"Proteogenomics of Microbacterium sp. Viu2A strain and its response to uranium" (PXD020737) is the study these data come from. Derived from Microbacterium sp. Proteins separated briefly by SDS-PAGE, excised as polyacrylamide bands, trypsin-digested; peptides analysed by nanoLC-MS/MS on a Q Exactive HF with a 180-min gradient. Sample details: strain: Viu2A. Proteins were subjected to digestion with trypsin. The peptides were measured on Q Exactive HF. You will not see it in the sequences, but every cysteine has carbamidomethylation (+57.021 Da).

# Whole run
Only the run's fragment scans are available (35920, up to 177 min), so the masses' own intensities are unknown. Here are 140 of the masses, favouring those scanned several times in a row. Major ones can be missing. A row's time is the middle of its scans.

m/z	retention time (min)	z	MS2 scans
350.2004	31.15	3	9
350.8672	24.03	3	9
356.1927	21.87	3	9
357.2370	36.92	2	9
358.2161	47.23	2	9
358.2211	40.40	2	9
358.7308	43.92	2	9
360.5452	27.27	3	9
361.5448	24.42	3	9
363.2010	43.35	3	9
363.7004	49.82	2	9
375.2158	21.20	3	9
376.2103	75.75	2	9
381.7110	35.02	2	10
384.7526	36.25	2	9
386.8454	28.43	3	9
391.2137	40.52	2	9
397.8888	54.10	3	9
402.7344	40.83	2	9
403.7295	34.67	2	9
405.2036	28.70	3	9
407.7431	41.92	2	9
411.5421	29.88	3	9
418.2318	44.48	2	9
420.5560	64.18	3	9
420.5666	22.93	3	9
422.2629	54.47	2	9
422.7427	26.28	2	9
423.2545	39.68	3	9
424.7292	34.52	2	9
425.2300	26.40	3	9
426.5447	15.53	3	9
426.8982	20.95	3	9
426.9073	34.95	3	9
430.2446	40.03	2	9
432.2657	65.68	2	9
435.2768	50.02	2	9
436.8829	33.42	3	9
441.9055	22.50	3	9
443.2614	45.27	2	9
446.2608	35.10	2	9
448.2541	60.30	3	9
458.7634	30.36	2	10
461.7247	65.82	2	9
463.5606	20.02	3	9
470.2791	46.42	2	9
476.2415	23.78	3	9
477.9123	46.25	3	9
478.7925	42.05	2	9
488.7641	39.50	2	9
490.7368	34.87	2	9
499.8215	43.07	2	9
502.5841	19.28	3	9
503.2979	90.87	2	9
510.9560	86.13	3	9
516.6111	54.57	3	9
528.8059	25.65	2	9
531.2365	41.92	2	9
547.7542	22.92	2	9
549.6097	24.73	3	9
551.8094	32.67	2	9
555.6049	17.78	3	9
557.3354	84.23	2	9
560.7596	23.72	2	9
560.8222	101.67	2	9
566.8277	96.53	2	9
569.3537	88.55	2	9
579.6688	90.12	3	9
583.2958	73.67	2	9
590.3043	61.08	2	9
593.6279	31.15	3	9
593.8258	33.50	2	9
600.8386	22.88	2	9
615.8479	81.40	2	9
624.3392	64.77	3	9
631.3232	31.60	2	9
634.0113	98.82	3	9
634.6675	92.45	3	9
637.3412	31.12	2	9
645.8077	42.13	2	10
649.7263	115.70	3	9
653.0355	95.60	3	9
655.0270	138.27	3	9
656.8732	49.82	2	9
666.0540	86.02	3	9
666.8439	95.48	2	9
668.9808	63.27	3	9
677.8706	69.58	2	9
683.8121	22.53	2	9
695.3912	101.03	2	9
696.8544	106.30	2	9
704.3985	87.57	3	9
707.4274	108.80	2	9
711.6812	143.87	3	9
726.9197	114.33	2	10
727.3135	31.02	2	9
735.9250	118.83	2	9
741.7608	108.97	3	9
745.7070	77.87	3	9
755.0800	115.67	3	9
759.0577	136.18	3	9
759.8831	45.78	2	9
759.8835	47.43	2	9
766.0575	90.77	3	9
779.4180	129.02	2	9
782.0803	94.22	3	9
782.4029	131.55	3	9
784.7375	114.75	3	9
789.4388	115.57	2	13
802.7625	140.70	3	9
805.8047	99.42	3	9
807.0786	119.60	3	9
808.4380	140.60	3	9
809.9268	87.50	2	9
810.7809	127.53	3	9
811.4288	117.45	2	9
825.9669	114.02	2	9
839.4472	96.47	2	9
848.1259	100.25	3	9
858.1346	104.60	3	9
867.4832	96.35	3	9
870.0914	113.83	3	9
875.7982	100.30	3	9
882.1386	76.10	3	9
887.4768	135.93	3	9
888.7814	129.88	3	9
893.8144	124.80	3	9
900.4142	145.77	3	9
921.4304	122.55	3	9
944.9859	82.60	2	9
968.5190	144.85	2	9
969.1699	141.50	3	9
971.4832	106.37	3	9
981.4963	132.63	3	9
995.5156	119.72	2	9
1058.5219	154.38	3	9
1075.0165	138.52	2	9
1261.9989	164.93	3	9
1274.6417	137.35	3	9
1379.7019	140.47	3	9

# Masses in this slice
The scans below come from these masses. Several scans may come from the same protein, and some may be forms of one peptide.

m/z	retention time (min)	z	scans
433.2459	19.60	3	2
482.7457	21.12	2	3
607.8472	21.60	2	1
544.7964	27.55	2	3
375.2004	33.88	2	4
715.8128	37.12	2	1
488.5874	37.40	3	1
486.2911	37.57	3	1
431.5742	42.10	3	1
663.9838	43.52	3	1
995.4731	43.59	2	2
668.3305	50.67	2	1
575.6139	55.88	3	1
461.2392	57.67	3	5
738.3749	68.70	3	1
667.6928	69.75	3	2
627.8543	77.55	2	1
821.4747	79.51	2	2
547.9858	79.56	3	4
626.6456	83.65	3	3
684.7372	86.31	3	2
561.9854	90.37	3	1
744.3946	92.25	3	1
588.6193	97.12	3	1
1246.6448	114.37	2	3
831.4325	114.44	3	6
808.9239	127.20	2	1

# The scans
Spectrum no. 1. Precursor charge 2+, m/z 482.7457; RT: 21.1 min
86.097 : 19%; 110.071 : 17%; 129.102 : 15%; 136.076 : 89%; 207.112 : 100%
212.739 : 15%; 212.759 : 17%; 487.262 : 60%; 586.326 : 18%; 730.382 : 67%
Annotation:
mz,ion
136.076,imm. Y
207.112,a2
487.262,y5
586.326,y6
730.382,y8
Suggested sequence: AYGSVGGTPR (confidence 0.90)
From: Glutamate-1-semialdehyde 2,1-aminomutase (hemL, A0AAD3X307, Microbacterium maritypicum)

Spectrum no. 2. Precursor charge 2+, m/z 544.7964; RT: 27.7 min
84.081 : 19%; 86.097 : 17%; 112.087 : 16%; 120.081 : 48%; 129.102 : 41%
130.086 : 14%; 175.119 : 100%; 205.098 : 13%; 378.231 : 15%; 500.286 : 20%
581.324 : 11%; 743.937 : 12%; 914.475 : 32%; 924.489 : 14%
Annotation:
mz,ion
112.087,imm. R-NH3
120.081,imm. F
175.119,y1
205.098,b2
378.231,y6^2
500.286,y4
914.475,b8
924.489,y8-NH3
Suggested sequence: FGEVRPVER (confidence 0.98)
From: Glutamate-1-semialdehyde 2,1-aminomutase (hemL, A0AAD3X307, Microbacterium maritypicum)

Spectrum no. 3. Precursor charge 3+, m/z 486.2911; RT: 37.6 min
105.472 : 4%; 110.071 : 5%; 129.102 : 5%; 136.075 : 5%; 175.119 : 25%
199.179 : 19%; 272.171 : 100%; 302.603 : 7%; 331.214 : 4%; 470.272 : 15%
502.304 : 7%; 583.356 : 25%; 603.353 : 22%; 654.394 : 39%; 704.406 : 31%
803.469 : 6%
Annotation:
mz,ion
175.119,y1
470.272,b4
502.304,y4
583.356,b5
603.353,y5
654.394,b6
704.406,y6
803.469,y7
Suggested sequence: RALELAVTTAQKR (confidence 0.99)
From: Acyl-CoA/acyl-ACP dehydrogenase (PWF71_12185, A0AAJ5SKD5, Microbacterium maritypicum)

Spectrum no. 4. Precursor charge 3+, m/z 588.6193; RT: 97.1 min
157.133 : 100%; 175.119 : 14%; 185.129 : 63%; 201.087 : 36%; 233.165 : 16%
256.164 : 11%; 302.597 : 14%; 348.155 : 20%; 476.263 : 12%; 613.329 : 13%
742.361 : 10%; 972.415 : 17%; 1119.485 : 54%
Annotation:
mz,ion
157.133,a2
175.119,y1
185.129,b2
201.087,int(AE)
256.164,b3
348.155,int(AEF)
476.263,y4
613.329,y5
742.361,y6
972.415,y8
1119.485,y9
Suggested sequence: ALAEFLFDDEHAMVR (confidence 0.99)
From: AAA domain-containing protein (F6W70_00990, A0AAD3ZYJ2, Microbacterium maritypicum)

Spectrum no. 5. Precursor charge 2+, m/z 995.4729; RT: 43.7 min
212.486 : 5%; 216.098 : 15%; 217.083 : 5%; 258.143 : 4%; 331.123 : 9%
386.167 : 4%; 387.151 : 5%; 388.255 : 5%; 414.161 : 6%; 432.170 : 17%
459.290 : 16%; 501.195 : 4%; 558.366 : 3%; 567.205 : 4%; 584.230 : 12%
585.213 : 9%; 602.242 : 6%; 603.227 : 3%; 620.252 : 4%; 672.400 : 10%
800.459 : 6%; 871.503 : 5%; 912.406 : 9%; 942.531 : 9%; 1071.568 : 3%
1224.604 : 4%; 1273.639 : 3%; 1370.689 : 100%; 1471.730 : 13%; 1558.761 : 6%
Annotation:
mz,ion
216.098,int(NT)
217.083,b2
258.143,y2-NH3
331.123,b3
387.151,int(DEAA)
388.255,y3
414.161,b4-H2O
432.170,b4
459.290,y4
501.195,b5-H2O
558.366,y5
602.242,b6-H2O
603.227,b6-NH3
620.252,b6
672.400,y6
800.459,y7
871.503,y8
942.531,y9
1071.568,y10
1273.639,y12
1370.689,y13
1471.730,y14
1558.761,y15
Suggested sequence: TDNTSTPSDEAAQNVALQK (confidence 0.99)
From: Universal stress protein (NMQ05_02110, A0ACD4B7J3, Microbacterium maritypicum)

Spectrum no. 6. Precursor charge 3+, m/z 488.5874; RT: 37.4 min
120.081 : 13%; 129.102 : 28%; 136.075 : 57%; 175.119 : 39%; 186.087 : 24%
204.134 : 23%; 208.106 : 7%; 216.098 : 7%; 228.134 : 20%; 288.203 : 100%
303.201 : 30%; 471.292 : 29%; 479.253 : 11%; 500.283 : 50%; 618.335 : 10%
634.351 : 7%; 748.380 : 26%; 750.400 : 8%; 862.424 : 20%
Annotation:
mz,ion
136.075,imm. Y
175.119,y1
216.098,int(SQ)
288.203,y2
471.292,b5
500.283,y4
634.351,b6
Suggested sequence: KTGLAYSQDPDIR (confidence 0.90)
From: Acyl-CoA/acyl-ACP dehydrogenase (PWF71_12185, A0AAJ5SKD5, Microbacterium maritypicum)

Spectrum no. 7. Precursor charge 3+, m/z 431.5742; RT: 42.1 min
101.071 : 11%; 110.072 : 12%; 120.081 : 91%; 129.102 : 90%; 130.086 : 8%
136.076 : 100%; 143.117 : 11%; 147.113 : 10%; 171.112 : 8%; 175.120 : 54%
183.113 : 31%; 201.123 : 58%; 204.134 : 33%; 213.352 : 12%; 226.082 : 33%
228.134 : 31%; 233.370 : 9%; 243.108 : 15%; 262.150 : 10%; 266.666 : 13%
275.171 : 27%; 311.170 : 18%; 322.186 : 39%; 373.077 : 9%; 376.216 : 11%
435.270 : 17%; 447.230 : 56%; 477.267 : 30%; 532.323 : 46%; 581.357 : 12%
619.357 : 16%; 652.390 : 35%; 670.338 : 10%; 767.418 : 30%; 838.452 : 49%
Annotation:
mz,ion
110.072,imm. H
175.120,y1
228.134,b2
243.108,int(NGA)
581.357,y5
652.390,y6
767.418,y7
838.452,y8
Suggested sequence: LNGAVADAAHVVR (confidence 0.99)
From: Acyl-CoA/acyl-ACP dehydrogenase (PWF71_12185, A0AAJ5SKD5, Microbacterium maritypicum)

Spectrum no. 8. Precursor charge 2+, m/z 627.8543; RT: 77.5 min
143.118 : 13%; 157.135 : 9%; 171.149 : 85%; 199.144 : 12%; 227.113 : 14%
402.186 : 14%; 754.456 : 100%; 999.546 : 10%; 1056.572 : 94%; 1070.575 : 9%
Annotation:
mz,ion
171.149,a2
199.144,b2
754.456,y8
999.546,y11
1056.572,y12
Suggested sequence: VVGGGMPLAALGGR (confidence 0.60)
From: Glutamate-1-semialdehyde 2,1-aminomutase (hemL, A0AAD3X307, Microbacterium maritypicum), if the peptide is right

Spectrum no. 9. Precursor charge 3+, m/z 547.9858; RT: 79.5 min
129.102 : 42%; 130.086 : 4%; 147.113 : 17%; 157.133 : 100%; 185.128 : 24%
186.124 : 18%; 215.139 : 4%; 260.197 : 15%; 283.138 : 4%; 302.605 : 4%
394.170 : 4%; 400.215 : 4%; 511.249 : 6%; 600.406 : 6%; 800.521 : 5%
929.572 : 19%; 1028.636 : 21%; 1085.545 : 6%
Annotation:
mz,ion
129.102,y1-H2O
130.086,y1-NH3
147.113,y1
157.133,a2
185.128,b2
186.124,int(GK)
260.197,y2
600.406,y5
800.521,y7
929.572,y8
1028.636,y9
Suggested sequence: ALEDGKVESLNLIIK (confidence 0.99)
From: Translation initiation factor IF-2 (infB, A0AAD4A005, Microbacterium maritypicum)

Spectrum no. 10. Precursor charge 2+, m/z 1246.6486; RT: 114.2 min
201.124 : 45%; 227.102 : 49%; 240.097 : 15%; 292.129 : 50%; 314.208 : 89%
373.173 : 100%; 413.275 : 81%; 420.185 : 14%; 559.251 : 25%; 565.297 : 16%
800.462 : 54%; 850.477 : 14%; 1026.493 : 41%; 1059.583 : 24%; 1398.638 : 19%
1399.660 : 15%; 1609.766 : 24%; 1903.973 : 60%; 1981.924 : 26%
Annotation:
mz,ion
201.124,b2
227.102,int(PE)
314.208,b3
373.173,y3
413.275,b4
559.251,y4
1398.638,y11
Suggested sequence: SILVVPLGESVPDEQKEIWPEQ (confidence 0.90)
From: Universal stress protein (NMQ05_02110, A0ACD4B7J3, Microbacterium maritypicum)

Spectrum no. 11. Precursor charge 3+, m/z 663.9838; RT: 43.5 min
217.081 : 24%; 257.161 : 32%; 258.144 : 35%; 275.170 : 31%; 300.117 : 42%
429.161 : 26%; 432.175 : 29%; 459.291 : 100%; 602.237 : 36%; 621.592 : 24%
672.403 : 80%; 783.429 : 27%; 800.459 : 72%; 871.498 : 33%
Same neutral mass as scan 5, at another charge and at about the same time. Recurring here: scan 5's b2, b4, y4, y6, y7 and y8.
Annotation:
mz,ion
217.081,b2
257.161,y2-H2O
258.144,y2-NH3
275.170,y2
300.117,int(PSD)
429.161,int(PSDE)
432.175,b4
459.291,y4
602.237,b6-H2O
672.403,y6
783.429,y7-NH3
800.459,y7
871.498,y8
Suggested sequence: TDNTSTPSDEAAQNVALQK (confidence 0.90)
From: Universal stress protein (NMQ05_02110, A0ACD4B7J3, Microbacterium maritypicum)

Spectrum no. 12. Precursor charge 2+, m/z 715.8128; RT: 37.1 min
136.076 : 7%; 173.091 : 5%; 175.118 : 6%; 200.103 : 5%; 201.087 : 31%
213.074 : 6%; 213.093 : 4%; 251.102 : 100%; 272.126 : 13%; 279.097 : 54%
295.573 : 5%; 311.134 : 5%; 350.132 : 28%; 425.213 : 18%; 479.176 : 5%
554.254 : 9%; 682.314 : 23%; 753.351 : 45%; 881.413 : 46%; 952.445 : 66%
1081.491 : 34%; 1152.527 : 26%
Annotation:
mz,ion
136.076,imm. Y
173.091,int(AE-CO)
175.118,y1
200.103,int(AQ)
201.087,int(AE)
251.102,a2
279.097,b2
350.132,b3
425.213,y3
479.176,b4
554.254,y4
682.314,y5
753.351,y6
881.413,y7
952.445,y8
1081.491,y9
1152.527,y10
Suggested sequence: DYAEAQAQESYR (confidence 0.99)
From: Glutamate-1-semialdehyde 2,1-aminomutase (hemL, A0AAD3X307, Microbacterium maritypicum)

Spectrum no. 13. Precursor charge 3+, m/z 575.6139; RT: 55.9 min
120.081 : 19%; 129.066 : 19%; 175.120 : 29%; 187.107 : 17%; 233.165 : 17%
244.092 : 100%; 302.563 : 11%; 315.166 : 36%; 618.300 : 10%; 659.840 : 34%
Annotation:
mz,ion
120.081,imm. F
129.066,b2
175.120,y1
244.092,b3
618.300,y10^2
Suggested sequence: AGDVFIVTEEDRM[Oxidation]AR (confidence 0.90)
From: Translation initiation factor IF-2 (infB, A0AAD4A005, Microbacterium maritypicum)

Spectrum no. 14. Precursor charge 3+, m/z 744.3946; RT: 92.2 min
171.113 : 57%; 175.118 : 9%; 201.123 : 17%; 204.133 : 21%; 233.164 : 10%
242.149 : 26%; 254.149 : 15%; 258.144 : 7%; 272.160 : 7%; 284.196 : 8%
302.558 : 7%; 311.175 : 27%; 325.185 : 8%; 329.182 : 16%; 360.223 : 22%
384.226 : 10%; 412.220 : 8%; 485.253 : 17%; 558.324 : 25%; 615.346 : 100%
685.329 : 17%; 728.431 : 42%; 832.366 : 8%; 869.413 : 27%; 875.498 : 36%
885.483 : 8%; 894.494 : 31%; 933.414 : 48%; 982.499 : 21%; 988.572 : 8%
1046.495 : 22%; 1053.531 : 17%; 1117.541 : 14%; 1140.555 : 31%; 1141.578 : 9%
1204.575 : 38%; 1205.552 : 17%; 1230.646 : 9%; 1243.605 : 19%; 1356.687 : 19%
Annotation:
mz,ion
171.113,int(GI)
201.123,int(IS)
204.133,y2
242.149,b3
258.144,int(GIS)
311.175,b4-H2O
329.182,b4
360.223,y4
412.220,int(PTGVG)
558.324,y6
615.346,y7
728.431,y8
875.498,y9
885.483,y18-H2O^2
894.494,y18^2
988.572,y10
1243.605,b13
1356.687,b14
Suggested sequence: AGISDPGRPTGSFLFLGPTGVGK (confidence 0.90)
From: AAA domain-containing protein (F6W70_00990, A0AAD3ZYJ2, Microbacterium maritypicum)

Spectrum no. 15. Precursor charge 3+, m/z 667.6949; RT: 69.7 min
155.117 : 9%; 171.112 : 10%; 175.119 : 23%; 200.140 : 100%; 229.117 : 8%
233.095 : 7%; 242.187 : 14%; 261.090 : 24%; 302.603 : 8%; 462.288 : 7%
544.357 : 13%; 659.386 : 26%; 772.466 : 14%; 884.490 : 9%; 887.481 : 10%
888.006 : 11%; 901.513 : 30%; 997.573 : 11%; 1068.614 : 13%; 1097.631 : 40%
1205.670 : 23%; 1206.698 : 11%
Annotation:
mz,ion
175.119,y1
200.140,y3-NH3^2
229.117,int(ID)
233.095,int(ME-CO)
242.187,b2
261.090,int(ME)
544.357,y4
659.386,y5
772.466,y6
884.490,y7-NH3
901.513,y7
1097.631,y9
Suggested sequence: LKMEIDSSPVEIDQLKR (confidence 0.90)
From: AAA domain-containing protein (F6W70_00990, A0AAD3ZYJ2, Microbacterium maritypicum)

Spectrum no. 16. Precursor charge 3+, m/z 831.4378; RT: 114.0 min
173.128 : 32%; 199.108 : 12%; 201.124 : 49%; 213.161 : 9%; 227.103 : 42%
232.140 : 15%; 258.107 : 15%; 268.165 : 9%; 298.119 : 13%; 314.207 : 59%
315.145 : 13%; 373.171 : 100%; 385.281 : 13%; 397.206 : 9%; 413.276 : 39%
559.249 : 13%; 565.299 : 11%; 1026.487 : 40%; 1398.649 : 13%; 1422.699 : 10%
The same neutral mass as scan 10, in a different charge state and at about the same time. The peaks in common include scan 10's b2, b3, b4, y3, y4 and y11.
Annotation:
mz,ion
173.128,a2
199.108,int(PE-CO)
201.124,b2
213.161,int(LV)
227.103,int(PE)
258.107,y2-H2O
268.165,int(PLG)
314.207,b3
373.171,y3
385.281,a4
397.206,int(PLGE)
413.276,b4
559.249,y4
1398.649,y11
Suggested sequence: SILVVPLGESVPDEQKEIWPEQ (confidence 0.90)
From: Universal stress protein (NMQ05_02110, A0ACD4B7J3, Microbacterium maritypicum)

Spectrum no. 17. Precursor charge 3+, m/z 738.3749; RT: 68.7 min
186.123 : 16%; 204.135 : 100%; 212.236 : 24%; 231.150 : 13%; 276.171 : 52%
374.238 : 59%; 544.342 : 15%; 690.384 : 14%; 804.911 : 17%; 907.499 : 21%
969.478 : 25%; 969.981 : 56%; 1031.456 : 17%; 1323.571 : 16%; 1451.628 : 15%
Annotation:
mz,ion
186.123,y2-H2O
204.135,y2
276.171,b2
374.238,y4
544.342,y6
804.911,y15^2
907.499,y9
969.478,y18^2
969.981,y18^2 iso1
Suggested sequence: FKDDVTEVRTDYEAGIGLGK (confidence 0.90)
From: Translation initiation factor IF-2 (infB, A0AAD4A005, Microbacterium maritypicum)

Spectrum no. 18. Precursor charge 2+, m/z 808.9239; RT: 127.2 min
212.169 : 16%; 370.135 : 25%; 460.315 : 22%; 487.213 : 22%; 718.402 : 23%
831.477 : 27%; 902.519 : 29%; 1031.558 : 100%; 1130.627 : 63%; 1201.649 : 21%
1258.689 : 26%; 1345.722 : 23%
Annotation:
mz,ion
460.315,y4
487.213,b6
718.402,y6
831.477,y7
902.519,y8
1031.558,y9
1130.627,y10
1201.649,y11
1258.689,y12
1345.722,y13
Suggested sequence: GDVSGAVEALEESLLK (confidence 0.99)
From: Translation initiation factor IF-2 (infB, A0AAD4A005, Microbacterium maritypicum)

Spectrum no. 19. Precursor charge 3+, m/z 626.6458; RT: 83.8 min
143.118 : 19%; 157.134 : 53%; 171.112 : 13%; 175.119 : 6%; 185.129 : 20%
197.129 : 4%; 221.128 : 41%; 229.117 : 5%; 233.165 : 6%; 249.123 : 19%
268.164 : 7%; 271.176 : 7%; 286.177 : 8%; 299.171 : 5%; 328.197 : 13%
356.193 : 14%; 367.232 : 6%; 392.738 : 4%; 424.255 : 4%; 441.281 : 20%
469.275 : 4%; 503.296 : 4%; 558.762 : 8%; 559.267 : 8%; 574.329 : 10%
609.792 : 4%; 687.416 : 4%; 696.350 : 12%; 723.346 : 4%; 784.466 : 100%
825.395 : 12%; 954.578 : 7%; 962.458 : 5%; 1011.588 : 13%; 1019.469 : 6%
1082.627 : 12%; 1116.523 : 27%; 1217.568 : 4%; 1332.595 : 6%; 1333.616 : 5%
Annotation:
mz,ion
157.134,a2
175.119,y1
185.129,b2
268.164,b3-H2O
286.177,b3
558.762,y10^2
559.267,y10^2 iso1
696.350,y6
723.346,y13^2
825.395,y7
962.458,y8
1019.469,y9
1116.523,y10
1217.568,y11
1332.595,y12
Suggested sequence: AITFIDTPGHEAFTAMR (confidence 0.99)
From: Translation initiation factor IF-2 (infB, A0AAD4A005, Microbacterium maritypicum)
Probably co-isolated: GIAGGLPLAAVTGR/2 at m/z 626.87, with b2 171.112, b4 299.171, b5 356.193, b6 469.275, y5 503.296, y6 574.329, y7 687.416, y8 784.466, y10 954.578, y11 1011.588, y12 1082.627

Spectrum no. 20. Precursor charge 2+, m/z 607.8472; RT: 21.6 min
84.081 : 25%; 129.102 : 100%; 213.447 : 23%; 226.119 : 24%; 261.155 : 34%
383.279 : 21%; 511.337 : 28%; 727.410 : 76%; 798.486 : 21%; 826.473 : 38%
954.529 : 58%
Annotation:
mz,ion
84.081,imm. K-NH3
129.102,y1-H2O
261.155,y2
383.279,b3
511.337,b4
727.410,b6
798.486,a7
826.473,b7
954.529,b8
Suggested sequence: RLIQSEVQNK (confidence 0.99)
From: AAA domain-containing protein (F6W70_00990, A0AAD3ZYJ2, Microbacterium maritypicum)

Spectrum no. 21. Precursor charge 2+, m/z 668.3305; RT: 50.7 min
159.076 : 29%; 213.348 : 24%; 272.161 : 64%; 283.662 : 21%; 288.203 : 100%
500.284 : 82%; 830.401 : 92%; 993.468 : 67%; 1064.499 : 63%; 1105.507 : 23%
Annotation:
mz,ion
159.076,b2
272.161,b3
288.203,y2
500.284,y4
830.401,y7
993.468,y8
1064.499,y9
Suggested sequence: TGLAYSQDPDIR (confidence 0.99)
From: Acyl-CoA/acyl-ACP dehydrogenase (PWF71_12185, A0AAJ5SKD5, Microbacterium maritypicum)

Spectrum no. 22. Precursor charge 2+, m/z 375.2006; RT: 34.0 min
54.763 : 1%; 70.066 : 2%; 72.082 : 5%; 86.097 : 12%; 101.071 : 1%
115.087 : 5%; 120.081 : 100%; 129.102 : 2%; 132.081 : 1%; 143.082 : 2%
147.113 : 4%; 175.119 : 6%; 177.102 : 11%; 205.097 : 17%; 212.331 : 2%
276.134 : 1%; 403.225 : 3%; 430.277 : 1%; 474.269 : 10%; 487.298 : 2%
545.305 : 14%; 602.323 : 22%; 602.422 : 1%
Annotation:
mz,ion
86.097,imm. L/I
115.087,int(AA-CO)
120.081,imm. F
143.082,int(AA)
177.102,a2
205.097,b2
276.134,b3
403.225,y3
474.269,y4
545.305,y5
602.323,y6
Suggested sequence: FGAALRD (confidence 0.70)
From: Phenylalanine--tRNA ligase beta subunit (pheT, A0AAD3X3G0, Microbacterium maritypicum), if the peptide is right

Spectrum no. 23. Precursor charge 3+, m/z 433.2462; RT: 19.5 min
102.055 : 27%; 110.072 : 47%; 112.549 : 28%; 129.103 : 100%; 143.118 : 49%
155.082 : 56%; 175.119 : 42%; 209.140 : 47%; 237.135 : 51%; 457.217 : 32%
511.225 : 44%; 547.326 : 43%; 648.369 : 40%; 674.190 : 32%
Annotation:
mz,ion
110.072,imm. H
175.119,y1
209.140,a2
237.135,b2
547.326,y5
648.369,y6
Suggested sequence: HVAVDKTGTLTR (confidence 0.90)
From: Cation-translocating P-type ATPase (PWF71_01440, A0AAJ5VEA4, Microbacterium maritypicum)

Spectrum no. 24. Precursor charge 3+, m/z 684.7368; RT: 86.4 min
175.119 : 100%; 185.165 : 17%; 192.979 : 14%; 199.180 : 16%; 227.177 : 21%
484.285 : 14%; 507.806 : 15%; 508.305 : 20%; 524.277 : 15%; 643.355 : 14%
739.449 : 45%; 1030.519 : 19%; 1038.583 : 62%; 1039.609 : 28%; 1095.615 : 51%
Annotation:
mz,ion
175.119,y1
185.165,a2
484.285,b4
507.806,y9^2
524.277,b5-NH3
643.355,y5-NH3
739.449,b7
1038.583,b10
1095.615,b11
Suggested sequence: VIRDGVVLADGLAIESLRR (confidence 0.90)
From: Translation initiation factor IF-2 (infB, A0AAD4A005, Microbacterium maritypicum)

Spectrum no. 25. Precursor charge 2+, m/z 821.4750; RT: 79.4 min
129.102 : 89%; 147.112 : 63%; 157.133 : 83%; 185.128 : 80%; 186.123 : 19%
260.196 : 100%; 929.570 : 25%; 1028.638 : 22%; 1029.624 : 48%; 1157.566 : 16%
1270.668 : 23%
The same neutral mass as scan 9, in a different charge state and at about the same time. The peaks in common include scan 9's b2, y1, y2, y8 and y9.
Annotation:
mz,ion
129.102,y1-H2O
147.112,y1
157.133,a2
185.128,b2
186.123,int(GK)
260.196,y2
929.570,y8
1028.638,y9
Suggested sequence: ALEDGKVESLNLIIK (confidence 0.90)
From: Translation initiation factor IF-2 (infB, A0AAD4A005, Microbacterium maritypicum)

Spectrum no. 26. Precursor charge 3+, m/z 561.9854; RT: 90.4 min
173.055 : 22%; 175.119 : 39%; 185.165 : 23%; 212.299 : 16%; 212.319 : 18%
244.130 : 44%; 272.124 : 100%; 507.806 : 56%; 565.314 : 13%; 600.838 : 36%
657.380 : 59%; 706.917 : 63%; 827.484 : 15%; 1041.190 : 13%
Annotation:
mz,ion
173.055,b2
175.119,y1
244.130,a3
272.124,b3
507.806,y9^2
565.314,y10^2
600.838,y11^2
657.380,y12^2
706.917,y13^2
Suggested sequence: DGVVLADGLAIESLRR (confidence 0.90)
From: Translation initiation factor IF-2 (infB, A0AAD4A005, Microbacterium maritypicum)

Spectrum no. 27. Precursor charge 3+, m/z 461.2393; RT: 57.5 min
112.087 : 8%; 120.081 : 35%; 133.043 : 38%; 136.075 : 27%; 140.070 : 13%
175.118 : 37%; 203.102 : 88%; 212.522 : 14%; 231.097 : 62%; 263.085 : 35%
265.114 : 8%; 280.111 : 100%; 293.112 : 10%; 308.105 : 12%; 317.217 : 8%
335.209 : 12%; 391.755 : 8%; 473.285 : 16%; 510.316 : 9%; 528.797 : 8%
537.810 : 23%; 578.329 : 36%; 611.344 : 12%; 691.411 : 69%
Annotation:
mz,ion
112.087,imm. R-NH3
120.081,imm. F
133.043,a1
136.075,imm. Y
175.118,y1
280.111,a2
293.112,int(EY)
308.105,b2
335.209,y6^2
391.755,y7^2
473.285,y8^2
510.316,y4-NH3
528.797,y9-H2O^2
537.810,y9^2
611.344,y10^2
Suggested sequence: CFEYLAAPVRR (confidence 0.99)
From: Alpha-ketoacid dehydrogenase subunit beta (F6W70_14765, A0A4Y4B7J1, Microbacterium maritypicum)

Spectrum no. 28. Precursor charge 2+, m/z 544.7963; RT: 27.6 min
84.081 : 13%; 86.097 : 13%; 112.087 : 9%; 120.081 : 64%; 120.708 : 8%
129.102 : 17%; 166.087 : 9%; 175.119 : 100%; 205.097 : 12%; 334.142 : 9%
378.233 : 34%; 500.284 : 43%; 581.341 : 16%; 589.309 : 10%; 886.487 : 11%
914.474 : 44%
Same precursor as scan 2 and at about the same time. Shared peaks include that scan's b2, b8, y1, y4 and y6^2.
Annotation:
mz,ion
112.087,imm. R-NH3
120.081,imm. F
175.119,y1
205.097,b2
334.142,b3
378.233,y6^2
500.284,y4
589.309,b5
914.474,b8
Suggested sequence: FGEVRPVER (confidence 0.99)
From: Glutamate-1-semialdehyde 2,1-aminomutase (hemL, A0AAD3X307, Microbacterium maritypicum)

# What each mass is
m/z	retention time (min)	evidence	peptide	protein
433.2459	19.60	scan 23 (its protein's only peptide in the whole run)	HVAVDKTGTLTR	Cation-translocating P-type ATPase (A0AAJ5VEA4) (rests on one peptide)
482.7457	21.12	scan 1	AYGSVGGTPR	hemL
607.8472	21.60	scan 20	RLIQSEVQNK	AAA domain-containing protein (A0AAD3ZYJ2)
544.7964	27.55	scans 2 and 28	FGEVRPVER	hemL
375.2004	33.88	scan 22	FGAALRD (uncertain)	pheT, if the peptide is right
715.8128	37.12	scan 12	DYAEAQAQESYR	hemL
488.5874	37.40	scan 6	KTGLAYSQDPDIR	Acyl-CoA/acyl-ACP dehydrogenase (A0AAJ5SKD5)
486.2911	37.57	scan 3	RALELAVTTAQKR	Acyl-CoA/acyl-ACP dehydrogenase (A0AAJ5SKD5)
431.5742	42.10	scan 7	LNGAVADAAHVVR	Acyl-CoA/acyl-ACP dehydrogenase (A0AAJ5SKD5)
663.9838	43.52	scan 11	TDNTSTPSDEAAQNVALQK	Universal stress protein (A0ACD4B7J3)
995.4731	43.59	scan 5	TDNTSTPSDEAAQNVALQK	Universal stress protein (A0ACD4B7J3)
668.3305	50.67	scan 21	TGLAYSQDPDIR	Acyl-CoA/acyl-ACP dehydrogenase (A0AAJ5SKD5)
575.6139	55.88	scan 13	AGDVFIVTEEDRM[Oxidation]AR	infB
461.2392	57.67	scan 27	CFEYLAAPVRR	Alpha-ketoacid dehydrogenase subunit beta (A0A4Y4B7J1)
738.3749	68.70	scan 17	FKDDVTEVRTDYEAGIGLGK	infB
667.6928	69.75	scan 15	LKMEIDSSPVEIDQLKR	AAA domain-containing protein (A0AAD3ZYJ2)
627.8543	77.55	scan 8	VVGGGMPLAALGGR (uncertain)	hemL, if the peptide is right
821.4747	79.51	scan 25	ALEDGKVESLNLIIK	infB
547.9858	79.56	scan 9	ALEDGKVESLNLIIK	infB
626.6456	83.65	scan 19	AITFIDTPGHEAFTAMR	infB
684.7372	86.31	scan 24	VIRDGVVLADGLAIESLRR	infB
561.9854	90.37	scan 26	DGVVLADGLAIESLRR	infB
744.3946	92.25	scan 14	AGISDPGRPTGSFLFLGPTGVGK	AAA domain-containing protein (A0AAD3ZYJ2)
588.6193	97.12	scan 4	ALAEFLFDDEHAMVR	AAA domain-containing protein (A0AAD3ZYJ2)
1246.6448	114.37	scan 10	SILVVPLGESVPDEQKEIWPEQ	Universal stress protein (A0ACD4B7J3)
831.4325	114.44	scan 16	SILVVPLGESVPDEQKEIWPEQ	Universal stress protein (A0ACD4B7J3)
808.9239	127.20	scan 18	GDVSGAVEALEESLLK	infB

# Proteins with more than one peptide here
- Scans 1, 2, 12 and 28: 3 peptides of Glutamate-1-semialdehyde 2,1-aminomutase (hemL, A0AAD3X307, Microbacterium maritypicum). These scans cover residues 26-35, 106-114 and 376-387 of its 440 residues. Scan 8 may belong here too.
- Scans 3, 6, 7 and 21: 4 peptides of Acyl-CoA/acyl-ACP dehydrogenase (PWF71_12185, A0AAJ5SKD5, Microbacterium maritypicum). These scans cover residues 208-220, 253-265 and 269-281 of its 386 residues.
- Scans 4, 14, 15 and 20: 4 peptides of AAA domain-containing protein (F6W70_00990, A0AAD3ZYJ2, Microbacterium maritypicum). These scans cover residues 257-273, 448-470, 476-490 and 676-685 of its 735 residues.
- Scans 5, 10, 11 and 16: 2 peptides of Universal stress protein (NMQ05_02110, A0ACD4B7J3, Microbacterium maritypicum). These scans cover residues 2-20 and 160-181 of its 181 residues.
- Scans 9, 13, 17, 18, 19, 24, 25 and 26: 7 peptides of Translation initiation factor IF-2 (infB, A0AAD4A005, Microbacterium maritypicum). These scans cover residues 466-482, 665-679, 709-739 and 860-898 of its 919 residues.